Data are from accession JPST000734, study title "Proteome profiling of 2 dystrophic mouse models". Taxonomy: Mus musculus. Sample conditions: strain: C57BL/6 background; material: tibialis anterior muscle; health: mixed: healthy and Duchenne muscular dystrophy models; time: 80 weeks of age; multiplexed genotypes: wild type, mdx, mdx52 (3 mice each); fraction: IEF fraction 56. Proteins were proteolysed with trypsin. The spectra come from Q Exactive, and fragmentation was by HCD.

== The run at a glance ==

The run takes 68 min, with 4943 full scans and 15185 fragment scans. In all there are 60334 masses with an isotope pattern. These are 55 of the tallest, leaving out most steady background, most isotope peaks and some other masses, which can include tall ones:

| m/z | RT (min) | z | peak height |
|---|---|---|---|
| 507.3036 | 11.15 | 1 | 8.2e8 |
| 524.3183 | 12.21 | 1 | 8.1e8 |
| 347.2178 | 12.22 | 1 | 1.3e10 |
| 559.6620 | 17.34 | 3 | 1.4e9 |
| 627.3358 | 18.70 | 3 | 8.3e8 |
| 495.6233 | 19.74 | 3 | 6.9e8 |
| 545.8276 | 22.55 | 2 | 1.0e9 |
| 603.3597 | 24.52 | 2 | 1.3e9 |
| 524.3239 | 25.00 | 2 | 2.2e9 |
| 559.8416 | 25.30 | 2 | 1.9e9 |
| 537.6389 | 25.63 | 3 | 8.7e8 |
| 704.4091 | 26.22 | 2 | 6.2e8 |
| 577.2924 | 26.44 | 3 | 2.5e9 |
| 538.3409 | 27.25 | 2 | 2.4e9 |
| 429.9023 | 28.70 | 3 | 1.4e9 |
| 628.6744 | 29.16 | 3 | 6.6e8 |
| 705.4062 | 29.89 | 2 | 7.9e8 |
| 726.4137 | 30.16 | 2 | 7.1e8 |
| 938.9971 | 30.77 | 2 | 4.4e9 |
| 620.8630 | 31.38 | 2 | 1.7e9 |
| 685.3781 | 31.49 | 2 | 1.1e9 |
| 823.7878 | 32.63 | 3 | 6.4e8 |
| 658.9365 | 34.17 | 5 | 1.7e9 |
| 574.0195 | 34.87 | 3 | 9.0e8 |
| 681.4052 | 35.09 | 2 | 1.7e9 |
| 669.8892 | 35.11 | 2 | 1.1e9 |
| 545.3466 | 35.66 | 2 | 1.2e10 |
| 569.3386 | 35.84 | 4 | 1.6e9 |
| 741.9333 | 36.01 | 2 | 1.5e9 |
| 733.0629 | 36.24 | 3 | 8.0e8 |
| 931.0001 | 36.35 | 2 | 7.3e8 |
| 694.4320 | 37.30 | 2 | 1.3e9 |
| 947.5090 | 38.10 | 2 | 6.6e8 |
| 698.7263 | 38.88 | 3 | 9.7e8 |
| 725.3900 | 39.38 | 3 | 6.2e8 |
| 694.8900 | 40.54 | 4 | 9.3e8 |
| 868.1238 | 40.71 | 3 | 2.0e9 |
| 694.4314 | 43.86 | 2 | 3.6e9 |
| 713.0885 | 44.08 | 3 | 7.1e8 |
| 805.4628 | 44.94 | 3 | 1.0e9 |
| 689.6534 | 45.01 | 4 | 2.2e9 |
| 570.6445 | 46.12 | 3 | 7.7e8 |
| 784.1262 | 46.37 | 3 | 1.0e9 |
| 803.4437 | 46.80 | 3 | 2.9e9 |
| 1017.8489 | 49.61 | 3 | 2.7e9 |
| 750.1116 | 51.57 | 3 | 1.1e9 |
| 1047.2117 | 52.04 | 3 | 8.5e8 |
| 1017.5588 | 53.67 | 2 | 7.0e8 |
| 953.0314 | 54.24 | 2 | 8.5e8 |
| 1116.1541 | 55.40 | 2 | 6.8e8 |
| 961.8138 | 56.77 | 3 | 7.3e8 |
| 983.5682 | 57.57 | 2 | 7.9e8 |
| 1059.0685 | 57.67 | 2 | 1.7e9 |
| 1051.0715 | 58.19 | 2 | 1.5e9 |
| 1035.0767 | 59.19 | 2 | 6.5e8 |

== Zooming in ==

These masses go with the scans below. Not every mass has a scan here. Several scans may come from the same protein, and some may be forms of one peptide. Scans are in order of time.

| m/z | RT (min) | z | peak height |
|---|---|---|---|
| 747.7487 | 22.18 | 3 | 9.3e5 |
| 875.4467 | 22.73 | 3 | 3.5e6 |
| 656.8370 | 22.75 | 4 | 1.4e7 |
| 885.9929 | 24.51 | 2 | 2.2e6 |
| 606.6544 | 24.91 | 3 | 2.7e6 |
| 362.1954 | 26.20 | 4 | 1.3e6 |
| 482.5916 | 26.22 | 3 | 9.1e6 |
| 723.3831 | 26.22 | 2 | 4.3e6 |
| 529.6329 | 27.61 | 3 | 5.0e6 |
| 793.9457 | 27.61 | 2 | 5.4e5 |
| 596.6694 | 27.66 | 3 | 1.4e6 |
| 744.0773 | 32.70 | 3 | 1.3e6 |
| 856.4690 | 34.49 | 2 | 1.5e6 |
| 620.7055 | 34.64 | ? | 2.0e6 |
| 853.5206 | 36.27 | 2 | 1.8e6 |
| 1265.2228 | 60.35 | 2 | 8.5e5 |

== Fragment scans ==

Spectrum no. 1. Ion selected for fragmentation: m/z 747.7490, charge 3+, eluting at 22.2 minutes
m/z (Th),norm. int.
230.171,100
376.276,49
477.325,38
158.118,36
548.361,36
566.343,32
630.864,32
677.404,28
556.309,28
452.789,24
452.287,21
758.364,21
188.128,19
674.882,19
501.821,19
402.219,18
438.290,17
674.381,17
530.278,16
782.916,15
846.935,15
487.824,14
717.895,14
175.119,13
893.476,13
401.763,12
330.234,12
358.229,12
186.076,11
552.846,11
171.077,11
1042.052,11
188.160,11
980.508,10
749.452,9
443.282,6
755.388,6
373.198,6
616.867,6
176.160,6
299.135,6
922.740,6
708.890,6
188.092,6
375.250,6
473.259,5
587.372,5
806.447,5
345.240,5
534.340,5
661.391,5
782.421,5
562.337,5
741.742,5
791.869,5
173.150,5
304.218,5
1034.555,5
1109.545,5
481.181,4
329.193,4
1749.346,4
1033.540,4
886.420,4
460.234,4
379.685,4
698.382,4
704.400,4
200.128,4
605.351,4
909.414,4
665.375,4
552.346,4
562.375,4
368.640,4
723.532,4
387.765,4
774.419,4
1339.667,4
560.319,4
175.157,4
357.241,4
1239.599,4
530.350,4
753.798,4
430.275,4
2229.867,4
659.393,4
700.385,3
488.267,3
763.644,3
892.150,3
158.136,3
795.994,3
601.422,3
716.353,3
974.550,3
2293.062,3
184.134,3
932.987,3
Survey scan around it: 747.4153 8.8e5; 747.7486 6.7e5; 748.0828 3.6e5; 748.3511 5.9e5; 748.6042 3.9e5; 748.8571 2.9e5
What each peak is: 376.276 = y1, 477.325 = y2, 548.361 = y3, 677.404 = y4, 806.447 = y5, 893.476 = y6, 980.508 = y7, 1109.545 = y8, 358.229 = b1, 401.763 = b3++, 452.287 = b4++, 501.821 = b5++, 566.343 = b6++, 630.864 = b7++, 674.381 = b8++, 717.895 = b9++, 782.421 = b10++, 846.935 = b11++, 932.987 = b13++, 530.350 = y3-H2O, 659.393 = y4-H2O, 443.282 = b4-H2O++, 665.375 = b8-H2O++, 708.890 = b9-H2O++, 330.234 = a1, 741.742 = prec-NH3+++, 230.171 = cleaved tag, 452.789 = b4++ iso1, 674.882 = b8++ iso1, 782.916 = b10++ iso1
Assignment: [TMT6plex]-QK[TMT6plex]STVEESSEEATK[TMT6plex] at M+1, secure

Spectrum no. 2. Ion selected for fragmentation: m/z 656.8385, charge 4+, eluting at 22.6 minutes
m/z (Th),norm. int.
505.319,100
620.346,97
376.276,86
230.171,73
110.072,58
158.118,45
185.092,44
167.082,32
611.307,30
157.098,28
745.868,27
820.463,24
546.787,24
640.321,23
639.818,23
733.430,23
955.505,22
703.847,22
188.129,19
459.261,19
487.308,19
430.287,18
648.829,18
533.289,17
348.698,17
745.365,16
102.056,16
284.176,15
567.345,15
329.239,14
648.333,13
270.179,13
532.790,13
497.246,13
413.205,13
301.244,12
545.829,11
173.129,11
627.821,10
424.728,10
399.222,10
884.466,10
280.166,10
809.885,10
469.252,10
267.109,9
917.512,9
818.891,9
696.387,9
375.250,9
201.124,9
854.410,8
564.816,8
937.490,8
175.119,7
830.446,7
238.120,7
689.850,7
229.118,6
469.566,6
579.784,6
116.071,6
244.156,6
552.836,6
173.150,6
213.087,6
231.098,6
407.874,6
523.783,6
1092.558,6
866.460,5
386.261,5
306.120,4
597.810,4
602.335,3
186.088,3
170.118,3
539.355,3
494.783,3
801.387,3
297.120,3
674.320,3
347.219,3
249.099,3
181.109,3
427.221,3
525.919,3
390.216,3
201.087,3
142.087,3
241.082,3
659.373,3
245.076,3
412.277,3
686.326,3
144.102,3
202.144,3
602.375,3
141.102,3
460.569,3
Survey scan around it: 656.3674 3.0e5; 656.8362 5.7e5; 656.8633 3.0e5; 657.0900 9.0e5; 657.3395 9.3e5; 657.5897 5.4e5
What each peak is: 376.276 = y1, 505.319 = y2, 620.346 = y3, 733.430 = y4, 820.463 = y5, 917.512 = y6, 459.261 = y6++, 494.783 = y7++, 329.239 = b1, 430.287 = b2, 567.345 = b3, 284.176 = b3++, 696.387 = b4, 348.698 = b4++, 399.222 = b5++, 884.466 = b6, 955.505 = b7, 1092.558 = b8, 546.787 = b8++, 611.307 = b9++, 407.874 = b9+++, 639.818 = b10++, 703.847 = b11++, 469.566 = b11+++, 818.891 = b13++, 854.410 = b14++, 487.308 = y2-H2O, 244.156 = y2-H2O++, 602.335 = y3-H2O, 412.277 = b2-H2O, 390.216 = b5-H2O++, 866.460 = b6-H2O, 937.490 = b7-H2O, 469.252 = b7-H2O++, 745.365 = b12-H2O++, 809.885 = b13-H2O++, 301.244 = a1, 539.355 = a3, 157.098 = int PS-CO, 167.082 = int PS-H2O, 173.129 = int SI-CO, 185.092 = int PS, 186.088 = int GQ, 201.087 = int EA, 201.124 = int SI, 213.087 = int ET-H2O, 229.118 = int ID, 231.098 = int ET, 245.076 = int DE, 249.099 = int HE-H2O, 267.109 = int HE, 413.205 = int PSID, 102.056 = imm E, 110.072 = imm H, 230.171 = cleaved tag, 640.321 = b10++ iso1, 745.868 = b12-H2O++ iso1
Assignment: [TMT6plex]-VTHETSAHEGQTEAPSIDEK[TMT6plex], secure

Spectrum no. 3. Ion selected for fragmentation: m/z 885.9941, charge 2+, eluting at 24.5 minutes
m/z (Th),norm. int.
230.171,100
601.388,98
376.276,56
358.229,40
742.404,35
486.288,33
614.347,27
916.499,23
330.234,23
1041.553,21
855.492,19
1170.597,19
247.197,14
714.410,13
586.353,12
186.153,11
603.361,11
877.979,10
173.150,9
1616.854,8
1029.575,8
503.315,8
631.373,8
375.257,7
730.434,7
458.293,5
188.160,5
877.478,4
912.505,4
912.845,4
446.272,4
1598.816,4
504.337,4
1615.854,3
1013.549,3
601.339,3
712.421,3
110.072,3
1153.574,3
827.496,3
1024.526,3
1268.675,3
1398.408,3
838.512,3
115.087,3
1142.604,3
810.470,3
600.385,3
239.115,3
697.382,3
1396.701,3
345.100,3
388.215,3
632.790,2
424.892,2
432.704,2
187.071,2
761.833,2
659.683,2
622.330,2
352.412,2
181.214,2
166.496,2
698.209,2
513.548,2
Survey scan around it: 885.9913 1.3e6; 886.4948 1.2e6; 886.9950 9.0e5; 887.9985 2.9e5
What each peak is: 376.276 = y1, 504.337 = y2, 601.388 = y3, 730.434 = y4, 916.499 = y6, 1029.575 = y7, 358.229 = b1, 486.288 = b2, 614.347 = b3, 742.404 = b4, 855.492 = b5, 912.505 = b6, 1041.553 = b7, 1170.597 = b8, 712.421 = y4-H2O, 1268.675 = y9-NH3, 1024.526 = b7-NH3, 1153.574 = b8-NH3, 330.234 = a1, 458.293 = a2, 586.353 = a3, 714.410 = a4, 827.496 = a5, 1142.604 = a8, 877.478 = prec-NH3++, 187.071 = int GE, 230.171 = cleaved tag
Assignment: [TMT6plex]-QQQQLGEEPQK[TMT6plex], secure

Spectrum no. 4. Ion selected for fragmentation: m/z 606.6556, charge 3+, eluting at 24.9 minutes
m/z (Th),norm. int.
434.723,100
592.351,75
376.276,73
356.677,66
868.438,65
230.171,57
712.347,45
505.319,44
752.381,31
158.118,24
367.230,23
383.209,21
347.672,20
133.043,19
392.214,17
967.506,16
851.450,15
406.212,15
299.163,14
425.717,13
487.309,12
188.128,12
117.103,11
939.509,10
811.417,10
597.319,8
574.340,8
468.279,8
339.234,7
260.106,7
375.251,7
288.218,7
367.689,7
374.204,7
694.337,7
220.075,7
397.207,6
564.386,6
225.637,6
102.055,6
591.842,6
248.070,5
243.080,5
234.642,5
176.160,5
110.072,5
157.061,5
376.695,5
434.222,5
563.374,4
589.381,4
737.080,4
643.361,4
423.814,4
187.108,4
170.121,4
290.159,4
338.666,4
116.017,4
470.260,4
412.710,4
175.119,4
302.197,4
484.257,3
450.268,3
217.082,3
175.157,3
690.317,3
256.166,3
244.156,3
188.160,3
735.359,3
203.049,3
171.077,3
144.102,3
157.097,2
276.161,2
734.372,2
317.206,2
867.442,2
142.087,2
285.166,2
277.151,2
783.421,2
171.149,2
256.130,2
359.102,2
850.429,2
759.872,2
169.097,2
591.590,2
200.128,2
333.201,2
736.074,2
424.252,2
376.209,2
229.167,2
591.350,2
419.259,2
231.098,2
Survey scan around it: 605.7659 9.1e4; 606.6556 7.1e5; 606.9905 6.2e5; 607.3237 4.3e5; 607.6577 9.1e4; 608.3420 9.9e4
What each peak is: 376.276 = y1, 505.319 = y2, 592.351 = y3, 752.381 = y4, 376.695 = y4++, 851.450 = y5, 367.230 = b1, 468.279 = b2, 234.642 = b2++, 597.319 = b3, 299.163 = b3++, 712.347 = b4, 356.677 = b4++, 811.417 = b5, 406.212 = b5++, 868.438 = b6, 434.723 = b6++, 967.506 = b7, 484.257 = b7++, 487.309 = y2-H2O, 244.156 = y2-H2O++, 574.340 = y3-H2O, 734.372 = y4-H2O, 735.359 = y4-NH3, 367.689 = y4-H2O++, 450.268 = b2-H2O, 225.637 = b2-H2O++, 290.159 = b3-H2O++, 694.337 = b4-H2O, 347.672 = b4-H2O++, 397.207 = b5-H2O++, 850.429 = b6-H2O, 425.717 = b6-H2O++, 339.234 = a1, 783.421 = a5, 939.509 = a7, 157.097 = int VG, 217.082 = int SE, 220.075 = int C[Carbamidomethyl]S-CO, 231.098 = int TE, 248.070 = int C[Carbamidomethyl]S, 256.166 = int VGV, 260.106 = int VC[Carbamidomethyl], 102.055 = imm E, 110.072 = imm H, 133.043 = imm C(cam), 230.171 = cleaved tag
Assignment: [TMT6plex]-HTEDVGVVC[Carbamidomethyl]SEK[TMT6plex], secure

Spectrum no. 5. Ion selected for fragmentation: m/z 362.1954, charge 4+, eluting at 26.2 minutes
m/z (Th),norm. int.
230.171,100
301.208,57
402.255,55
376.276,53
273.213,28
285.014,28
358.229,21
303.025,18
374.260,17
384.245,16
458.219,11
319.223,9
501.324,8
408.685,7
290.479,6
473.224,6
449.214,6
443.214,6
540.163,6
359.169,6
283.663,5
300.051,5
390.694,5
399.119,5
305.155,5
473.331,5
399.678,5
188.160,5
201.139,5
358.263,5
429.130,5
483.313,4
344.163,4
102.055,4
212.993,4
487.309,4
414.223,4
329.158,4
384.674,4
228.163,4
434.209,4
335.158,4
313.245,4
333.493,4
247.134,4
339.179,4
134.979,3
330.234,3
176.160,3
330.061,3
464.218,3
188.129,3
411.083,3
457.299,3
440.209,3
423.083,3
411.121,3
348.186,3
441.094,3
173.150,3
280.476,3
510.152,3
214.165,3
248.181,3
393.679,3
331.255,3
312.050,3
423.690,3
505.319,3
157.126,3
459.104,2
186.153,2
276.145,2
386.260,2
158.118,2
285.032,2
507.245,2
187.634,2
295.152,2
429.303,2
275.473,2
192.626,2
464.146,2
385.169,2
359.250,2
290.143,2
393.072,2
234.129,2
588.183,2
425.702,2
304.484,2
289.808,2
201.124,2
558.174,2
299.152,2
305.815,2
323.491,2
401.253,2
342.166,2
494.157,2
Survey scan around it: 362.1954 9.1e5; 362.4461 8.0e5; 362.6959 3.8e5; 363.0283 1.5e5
What each peak is: 376.276 = y1, 359.169 = y4++, 423.690 = y5++, 473.224 = y6++, 301.208 = b1, 402.255 = b2, 501.324 = b3, 358.263 = y1-H2O, 359.250 = y1-NH3, 464.218 = y6-H2O++, 384.245 = b2-H2O, 483.313 = b3-H2O, 273.213 = a1, 374.260 = a2, 473.331 = a3, 102.055 = imm E, 230.171 = cleaved tag
Assignment: [TMT6plex]-ATVVESSEK[TMT6plex] with a calcium ion in place of two protons (+37.947 Da); the site is not settled, probable

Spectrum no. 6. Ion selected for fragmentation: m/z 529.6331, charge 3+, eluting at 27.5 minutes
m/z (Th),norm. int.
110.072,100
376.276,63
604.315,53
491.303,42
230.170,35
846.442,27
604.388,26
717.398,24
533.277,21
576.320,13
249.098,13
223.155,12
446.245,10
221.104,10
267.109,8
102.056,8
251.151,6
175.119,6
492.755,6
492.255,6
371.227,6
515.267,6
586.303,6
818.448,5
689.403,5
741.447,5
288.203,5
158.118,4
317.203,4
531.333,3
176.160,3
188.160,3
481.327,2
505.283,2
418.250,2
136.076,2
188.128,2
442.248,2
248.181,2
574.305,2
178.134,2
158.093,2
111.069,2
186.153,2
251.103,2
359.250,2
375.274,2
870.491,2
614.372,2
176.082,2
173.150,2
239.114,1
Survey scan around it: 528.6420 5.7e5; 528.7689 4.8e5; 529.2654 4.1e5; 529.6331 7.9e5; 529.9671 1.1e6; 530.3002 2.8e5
What each peak is: 376.276 = y1, 491.303 = y2, 604.388 = y3, 741.447 = y4, 371.227 = y4++, 870.491 = y5, 317.203 = b1, 446.245 = b2, 533.277 = b3, 604.315 = b4, 717.398 = b5, 846.442 = b6, 492.255 = b7++, 359.250 = y1-NH3, 515.267 = b3-H2O, 586.303 = b4-H2O, 418.250 = a2, 505.283 = a3, 576.320 = a4, 689.403 = a5, 818.448 = a6, 223.155 = int HI-CO, 239.114 = int EH-CO, 249.098 = int EH-H2O, 251.151 = int HI, 267.109 = int EH, 102.056 = imm E, 110.072 = imm H, 230.170 = cleaved tag, 492.755 = b7++ iso1
Assignment: [TMT6plex]-SESAIEHIDK[TMT6plex], secure

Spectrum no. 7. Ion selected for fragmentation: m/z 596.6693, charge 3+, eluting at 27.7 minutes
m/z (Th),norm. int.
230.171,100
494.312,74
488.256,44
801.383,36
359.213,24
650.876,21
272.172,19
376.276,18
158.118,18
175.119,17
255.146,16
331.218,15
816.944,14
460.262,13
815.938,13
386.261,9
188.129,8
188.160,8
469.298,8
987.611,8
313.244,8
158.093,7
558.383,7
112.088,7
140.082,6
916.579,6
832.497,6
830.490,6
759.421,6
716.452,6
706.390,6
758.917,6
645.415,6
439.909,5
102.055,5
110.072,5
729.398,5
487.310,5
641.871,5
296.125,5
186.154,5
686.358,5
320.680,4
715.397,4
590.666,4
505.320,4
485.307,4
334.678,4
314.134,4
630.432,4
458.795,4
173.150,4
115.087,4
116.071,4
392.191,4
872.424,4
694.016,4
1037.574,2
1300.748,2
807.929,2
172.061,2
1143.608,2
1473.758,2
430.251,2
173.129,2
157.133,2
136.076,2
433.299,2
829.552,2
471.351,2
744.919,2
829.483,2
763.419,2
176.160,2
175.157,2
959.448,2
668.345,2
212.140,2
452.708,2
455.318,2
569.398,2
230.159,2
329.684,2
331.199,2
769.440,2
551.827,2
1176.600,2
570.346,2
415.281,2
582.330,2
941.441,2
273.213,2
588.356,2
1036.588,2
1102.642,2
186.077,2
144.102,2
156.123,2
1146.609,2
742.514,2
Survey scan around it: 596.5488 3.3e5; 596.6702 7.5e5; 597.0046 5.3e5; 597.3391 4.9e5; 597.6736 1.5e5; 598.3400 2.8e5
What each peak is: 175.119 = y1, 272.172 = y2, 742.514 = y4, 829.552 = y5, 415.281 = y5++, 916.579 = y6, 458.795 = y6++, 987.611 = y7, 494.312 = y7++, 1102.642 = y8, 551.827 = y8++, 1300.748 = y10, 650.876 = y10++, 715.397 = y11++, 359.213 = b1, 488.256 = b2, 686.358 = b4, 801.383 = b5, 872.424 = b6, 959.448 = b7, 758.917 = b10++, 158.093 = y1-NH3, 255.146 = y2-NH3, 485.307 = y7-H2O++, 641.871 = y10-H2O++, 706.390 = y11-H2O++, 668.345 = b4-H2O, 941.441 = b7-H2O, 331.218 = a1, 460.262 = a2, 590.666 = prec-H2O+++, 296.125 = int PTD-H2O, 314.134 = int PTD, 455.318 = int K[TMT6plex]P, 471.351 = int LK[TMT6plex], 558.383 = int SLK[TMT6plex], 645.415 = int SSLK[TMT6plex], 102.055 = imm E, 112.088 = imm R-NH3, 230.171 = cleaved tag, 759.421 = b10++ iso1
Assignment: [TMT6plex]-EEPTDASSLK[TMT6plex]PR, secure

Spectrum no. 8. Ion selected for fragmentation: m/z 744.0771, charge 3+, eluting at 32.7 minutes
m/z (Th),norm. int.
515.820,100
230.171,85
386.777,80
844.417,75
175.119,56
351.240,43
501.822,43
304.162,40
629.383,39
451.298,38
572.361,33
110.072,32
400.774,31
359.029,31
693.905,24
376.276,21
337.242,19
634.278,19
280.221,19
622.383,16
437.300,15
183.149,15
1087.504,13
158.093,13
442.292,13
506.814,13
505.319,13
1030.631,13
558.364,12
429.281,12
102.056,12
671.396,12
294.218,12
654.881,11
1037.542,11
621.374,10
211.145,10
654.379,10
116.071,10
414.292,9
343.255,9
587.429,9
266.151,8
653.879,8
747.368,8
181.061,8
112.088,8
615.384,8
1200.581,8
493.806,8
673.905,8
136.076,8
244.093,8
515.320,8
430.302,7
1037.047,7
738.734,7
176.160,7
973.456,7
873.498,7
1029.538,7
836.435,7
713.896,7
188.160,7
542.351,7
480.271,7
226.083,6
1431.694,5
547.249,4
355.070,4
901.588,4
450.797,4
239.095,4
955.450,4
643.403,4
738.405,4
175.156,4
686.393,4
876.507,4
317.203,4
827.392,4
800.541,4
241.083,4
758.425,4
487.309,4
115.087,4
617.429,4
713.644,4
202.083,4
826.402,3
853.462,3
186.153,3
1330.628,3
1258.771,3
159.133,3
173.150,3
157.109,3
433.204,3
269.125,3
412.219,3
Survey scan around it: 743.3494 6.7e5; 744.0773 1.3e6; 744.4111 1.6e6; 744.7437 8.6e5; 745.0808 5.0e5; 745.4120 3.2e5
What each peak is: 175.119 = y1, 304.162 = y2, 433.204 = y3, 547.249 = y4, 634.278 = y5, 747.368 = y6, 844.417 = y7, 973.456 = y8, 1087.504 = y9, 1200.581 = y10, 587.429 = b1, 294.218 = b1++, 351.240 = b2++, 800.541 = b3, 400.774 = b3++, 901.588 = b4, 451.298 = b4++, 1030.631 = b5, 515.820 = b5++, 572.361 = b6++, 629.383 = b7++, 693.905 = b8++, 157.109 = y1-H2O, 158.093 = y1-NH3, 826.402 = y7-H2O, 827.392 = y7-NH3, 955.450 = y8-H2O, 442.292 = b4-H2O++, 506.814 = b5-H2O++, 738.405 = prec-NH3+++, 183.149 = int PL-CO, 202.083 = int SN, 211.145 = int PL, 226.083 = int NE-H2O, 244.093 = int NE, 412.219 = int PLSN, 102.056 = imm E, 112.088 = imm R-NH3, 230.171 = cleaved tag, 738.734 = prec-NH3+++ iso1
Assignment: [TMT6plex]-K[TMT6plex]NVTELNEPLSNEER, secure

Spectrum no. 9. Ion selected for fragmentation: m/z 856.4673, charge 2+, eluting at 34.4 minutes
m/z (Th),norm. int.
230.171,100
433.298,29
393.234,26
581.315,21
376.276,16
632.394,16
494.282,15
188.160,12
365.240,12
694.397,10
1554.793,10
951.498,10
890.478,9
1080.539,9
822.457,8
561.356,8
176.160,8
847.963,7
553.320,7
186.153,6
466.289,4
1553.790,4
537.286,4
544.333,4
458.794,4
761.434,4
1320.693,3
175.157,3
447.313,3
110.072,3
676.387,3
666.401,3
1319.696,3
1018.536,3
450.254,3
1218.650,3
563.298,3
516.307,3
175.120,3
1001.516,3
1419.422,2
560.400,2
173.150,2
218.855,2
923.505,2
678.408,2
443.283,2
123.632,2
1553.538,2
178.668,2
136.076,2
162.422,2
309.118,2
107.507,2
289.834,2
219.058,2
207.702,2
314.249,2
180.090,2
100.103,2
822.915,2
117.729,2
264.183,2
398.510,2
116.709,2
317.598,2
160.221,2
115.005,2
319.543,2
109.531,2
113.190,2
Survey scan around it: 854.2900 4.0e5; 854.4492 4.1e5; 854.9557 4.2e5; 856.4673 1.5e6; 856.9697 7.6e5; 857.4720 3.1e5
What each peak is: 376.276 = y1, 433.298 = y2, 561.356 = y3, 632.394 = y4, 761.434 = y5, 890.478 = y6, 1018.536 = y7, 1218.650 = y9, 1319.696 = y10, 393.234 = b1, 494.282 = b2, 581.315 = b3, 694.397 = b4, 822.457 = b5, 951.498 = b6, 1080.539 = b7, 544.333 = y3-NH3, 1001.516 = y7-NH3, 563.298 = b3-H2O, 676.387 = b4-H2O, 365.240 = a1, 466.289 = a2, 553.320 = a3, 666.401 = a4, 923.505 = a6, 136.076 = imm Y, 230.171 = cleaved tag, 1320.693 = y10 iso1
Assignment: [TMT6plex]-YTSLQEEAQGK[TMT6plex], secure

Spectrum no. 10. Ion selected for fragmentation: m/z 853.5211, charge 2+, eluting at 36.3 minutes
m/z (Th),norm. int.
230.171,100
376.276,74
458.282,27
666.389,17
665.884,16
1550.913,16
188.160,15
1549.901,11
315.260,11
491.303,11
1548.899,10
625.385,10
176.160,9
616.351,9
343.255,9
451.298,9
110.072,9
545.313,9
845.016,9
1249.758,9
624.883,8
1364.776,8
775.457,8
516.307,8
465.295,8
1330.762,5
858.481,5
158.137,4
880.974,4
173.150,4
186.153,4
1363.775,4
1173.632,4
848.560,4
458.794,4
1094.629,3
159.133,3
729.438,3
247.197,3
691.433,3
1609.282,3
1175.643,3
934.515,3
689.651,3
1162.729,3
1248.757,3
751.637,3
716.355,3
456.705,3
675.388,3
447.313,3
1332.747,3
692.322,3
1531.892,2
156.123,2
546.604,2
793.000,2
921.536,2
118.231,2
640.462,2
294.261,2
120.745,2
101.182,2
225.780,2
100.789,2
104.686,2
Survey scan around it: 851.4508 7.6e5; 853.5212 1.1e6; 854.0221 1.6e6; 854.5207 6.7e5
What each peak is: 376.276 = y1, 491.303 = y2, 848.560 = y3, 1248.757 = y7, 624.883 = y7++, 1363.775 = y8, 343.255 = b1, 458.282 = b2, 545.313 = b3, 616.351 = b4, 729.438 = b5, 858.481 = b6, 1330.762 = b8, 665.884 = b8++, 315.260 = a1, 230.171 = cleaved tag, 625.385 = y7++ iso1, 666.389 = b8++ iso1
Assignment: [TMT6plex]-LDSALEK[TMT6plex]DK[TMT6plex], secure

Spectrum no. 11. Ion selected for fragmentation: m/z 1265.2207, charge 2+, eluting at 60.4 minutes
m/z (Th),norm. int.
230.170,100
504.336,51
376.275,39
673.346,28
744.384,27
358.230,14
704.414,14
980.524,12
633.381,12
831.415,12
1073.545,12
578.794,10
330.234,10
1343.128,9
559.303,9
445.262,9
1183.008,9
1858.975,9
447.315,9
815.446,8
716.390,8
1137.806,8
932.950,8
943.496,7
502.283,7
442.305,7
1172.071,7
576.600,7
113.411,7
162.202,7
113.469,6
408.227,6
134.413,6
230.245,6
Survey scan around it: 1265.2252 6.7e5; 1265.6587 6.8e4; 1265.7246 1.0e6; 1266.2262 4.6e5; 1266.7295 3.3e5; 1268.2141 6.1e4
What each peak is: 376.275 = y1, 447.315 = y2, 504.336 = y3, 633.381 = y4, 704.414 = y5, 358.230 = b1, 445.262 = b2, 559.303 = b3, 673.346 = b4, 744.384 = b5, 831.415 = b6, 1073.545 = b8, 815.446 = y6-NH3, 330.234 = a1, 716.390 = a5, 230.170 = cleaved tag
Assignment: [TMT6plex]-QSNNASLETLLALLQAEGAK[TMT6plex], secure

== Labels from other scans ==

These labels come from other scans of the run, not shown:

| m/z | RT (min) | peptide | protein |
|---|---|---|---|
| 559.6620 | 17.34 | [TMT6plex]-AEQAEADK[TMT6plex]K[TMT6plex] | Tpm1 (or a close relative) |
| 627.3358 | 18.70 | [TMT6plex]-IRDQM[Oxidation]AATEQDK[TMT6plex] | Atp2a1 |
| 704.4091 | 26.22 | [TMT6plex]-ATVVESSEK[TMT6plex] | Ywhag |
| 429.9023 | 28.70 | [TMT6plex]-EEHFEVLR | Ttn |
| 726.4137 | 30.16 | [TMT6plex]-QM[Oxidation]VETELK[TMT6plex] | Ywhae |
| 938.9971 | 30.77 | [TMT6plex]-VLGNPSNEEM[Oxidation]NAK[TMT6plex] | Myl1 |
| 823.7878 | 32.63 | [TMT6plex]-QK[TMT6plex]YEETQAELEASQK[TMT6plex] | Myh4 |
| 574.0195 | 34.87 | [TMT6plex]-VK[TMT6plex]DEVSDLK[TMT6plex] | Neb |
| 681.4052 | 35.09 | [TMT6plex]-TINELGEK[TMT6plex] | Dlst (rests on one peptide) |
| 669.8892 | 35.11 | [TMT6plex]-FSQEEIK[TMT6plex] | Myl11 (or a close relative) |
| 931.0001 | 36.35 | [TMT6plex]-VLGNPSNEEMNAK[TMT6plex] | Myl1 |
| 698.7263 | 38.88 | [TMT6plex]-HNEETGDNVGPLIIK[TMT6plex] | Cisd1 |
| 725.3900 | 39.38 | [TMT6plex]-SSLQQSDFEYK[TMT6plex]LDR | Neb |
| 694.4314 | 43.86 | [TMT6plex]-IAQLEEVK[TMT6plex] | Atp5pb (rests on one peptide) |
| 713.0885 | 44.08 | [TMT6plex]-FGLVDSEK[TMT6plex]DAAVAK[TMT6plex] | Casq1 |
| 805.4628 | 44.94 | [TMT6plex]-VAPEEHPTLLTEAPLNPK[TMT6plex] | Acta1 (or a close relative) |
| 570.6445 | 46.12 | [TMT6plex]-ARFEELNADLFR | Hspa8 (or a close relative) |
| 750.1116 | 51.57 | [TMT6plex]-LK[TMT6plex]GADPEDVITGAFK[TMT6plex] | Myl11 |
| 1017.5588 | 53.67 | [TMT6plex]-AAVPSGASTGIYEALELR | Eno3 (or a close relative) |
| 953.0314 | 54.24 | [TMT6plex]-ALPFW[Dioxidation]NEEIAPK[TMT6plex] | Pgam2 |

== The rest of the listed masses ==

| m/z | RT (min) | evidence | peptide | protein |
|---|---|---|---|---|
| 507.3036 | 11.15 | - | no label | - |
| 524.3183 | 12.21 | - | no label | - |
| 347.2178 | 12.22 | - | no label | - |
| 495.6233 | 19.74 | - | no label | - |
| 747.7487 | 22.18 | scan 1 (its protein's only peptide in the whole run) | [TMT6plex]-QK[TMT6plex]STVEESSEEATK[TMT6plex] at M+1 | Cmya5 (rests on one peptide) |
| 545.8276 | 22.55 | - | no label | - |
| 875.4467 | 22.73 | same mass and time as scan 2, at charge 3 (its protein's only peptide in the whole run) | [TMT6plex]-VTHETSAHEGQTEAPSIDEK[TMT6plex] | Uchl3 (or a close relative) (rests on one peptide) |
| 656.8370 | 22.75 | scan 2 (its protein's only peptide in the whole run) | [TMT6plex]-VTHETSAHEGQTEAPSIDEK[TMT6plex] | Uchl3 (or a close relative) (rests on one peptide) |
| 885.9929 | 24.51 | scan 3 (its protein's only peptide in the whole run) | [TMT6plex]-QQQQLGEEPQK[TMT6plex] | Sema3c (rests on one peptide) |
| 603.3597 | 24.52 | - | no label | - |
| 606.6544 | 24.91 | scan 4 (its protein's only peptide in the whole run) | [TMT6plex]-HTEDVGVVC[Carbamidomethyl]SEK[TMT6plex] | Loxl2 (rests on one peptide) |
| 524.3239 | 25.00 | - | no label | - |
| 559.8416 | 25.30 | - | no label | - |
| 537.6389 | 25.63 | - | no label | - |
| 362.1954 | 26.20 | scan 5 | [TMT6plex]-ATVVESSEK[TMT6plex], carrying a calcium ion in place of two protons (+37.947 Da) at an undetermined site | Ywhag |
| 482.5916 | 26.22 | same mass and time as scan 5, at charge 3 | [TMT6plex]-ATVVESSEK[TMT6plex] with a calcium ion in place of two protons (+37.947 Da); the site is not settled | Ywhag |
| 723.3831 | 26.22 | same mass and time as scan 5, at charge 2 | [TMT6plex]-ATVVESSEK[TMT6plex] with a calcium ion in place of two protons (+37.947 Da) (unlocalised) | Ywhag |
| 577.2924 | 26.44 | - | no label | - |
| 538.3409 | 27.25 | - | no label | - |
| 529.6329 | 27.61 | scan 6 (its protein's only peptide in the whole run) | [TMT6plex]-SESAIEHIDK[TMT6plex] | Ptpn12 (rests on one peptide) |
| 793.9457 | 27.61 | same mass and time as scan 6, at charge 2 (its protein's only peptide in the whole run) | [TMT6plex]-SESAIEHIDK[TMT6plex] | Ptpn12 (rests on one peptide) |
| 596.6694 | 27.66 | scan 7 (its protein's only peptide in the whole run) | [TMT6plex]-EEPTDASSLK[TMT6plex]PR | Tnxb (rests on one peptide) |
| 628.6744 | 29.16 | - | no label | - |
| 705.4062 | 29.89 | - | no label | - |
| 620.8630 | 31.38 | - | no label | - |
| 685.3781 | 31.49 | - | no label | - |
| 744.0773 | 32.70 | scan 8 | [TMT6plex]-K[TMT6plex]NVTELNEPLSNEER | Ywhag |
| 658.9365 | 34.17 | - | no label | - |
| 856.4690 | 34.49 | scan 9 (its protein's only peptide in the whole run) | [TMT6plex]-YTSLQEEAQGK[TMT6plex] | Kif3a (rests on one peptide) |
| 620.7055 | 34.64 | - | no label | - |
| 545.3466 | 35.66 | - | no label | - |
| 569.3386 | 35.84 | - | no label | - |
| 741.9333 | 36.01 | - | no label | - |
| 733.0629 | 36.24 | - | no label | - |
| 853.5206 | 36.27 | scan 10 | [TMT6plex]-LDSALEK[TMT6plex]DK[TMT6plex] | Afg3l2 |
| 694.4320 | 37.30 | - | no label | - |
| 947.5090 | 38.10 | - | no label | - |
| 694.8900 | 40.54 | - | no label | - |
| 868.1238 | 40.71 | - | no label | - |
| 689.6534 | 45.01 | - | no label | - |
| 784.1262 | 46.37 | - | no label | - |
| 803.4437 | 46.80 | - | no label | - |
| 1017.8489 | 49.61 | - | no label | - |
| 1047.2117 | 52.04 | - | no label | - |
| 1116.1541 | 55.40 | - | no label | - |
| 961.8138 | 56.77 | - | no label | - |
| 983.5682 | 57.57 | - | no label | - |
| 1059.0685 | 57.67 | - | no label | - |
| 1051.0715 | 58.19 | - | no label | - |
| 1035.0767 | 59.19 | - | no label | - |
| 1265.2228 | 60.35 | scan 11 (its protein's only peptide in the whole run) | [TMT6plex]-QSNNASLETLLALLQAEGAK[TMT6plex] | Vps37b (rests on one peptide) |

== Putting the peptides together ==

- Scans 5 and 8: 2 peptides of 14-3-3 protein gamma (Ywhag, P61982). These scans cover residues 28-42 and 144-152 of its 247 residues.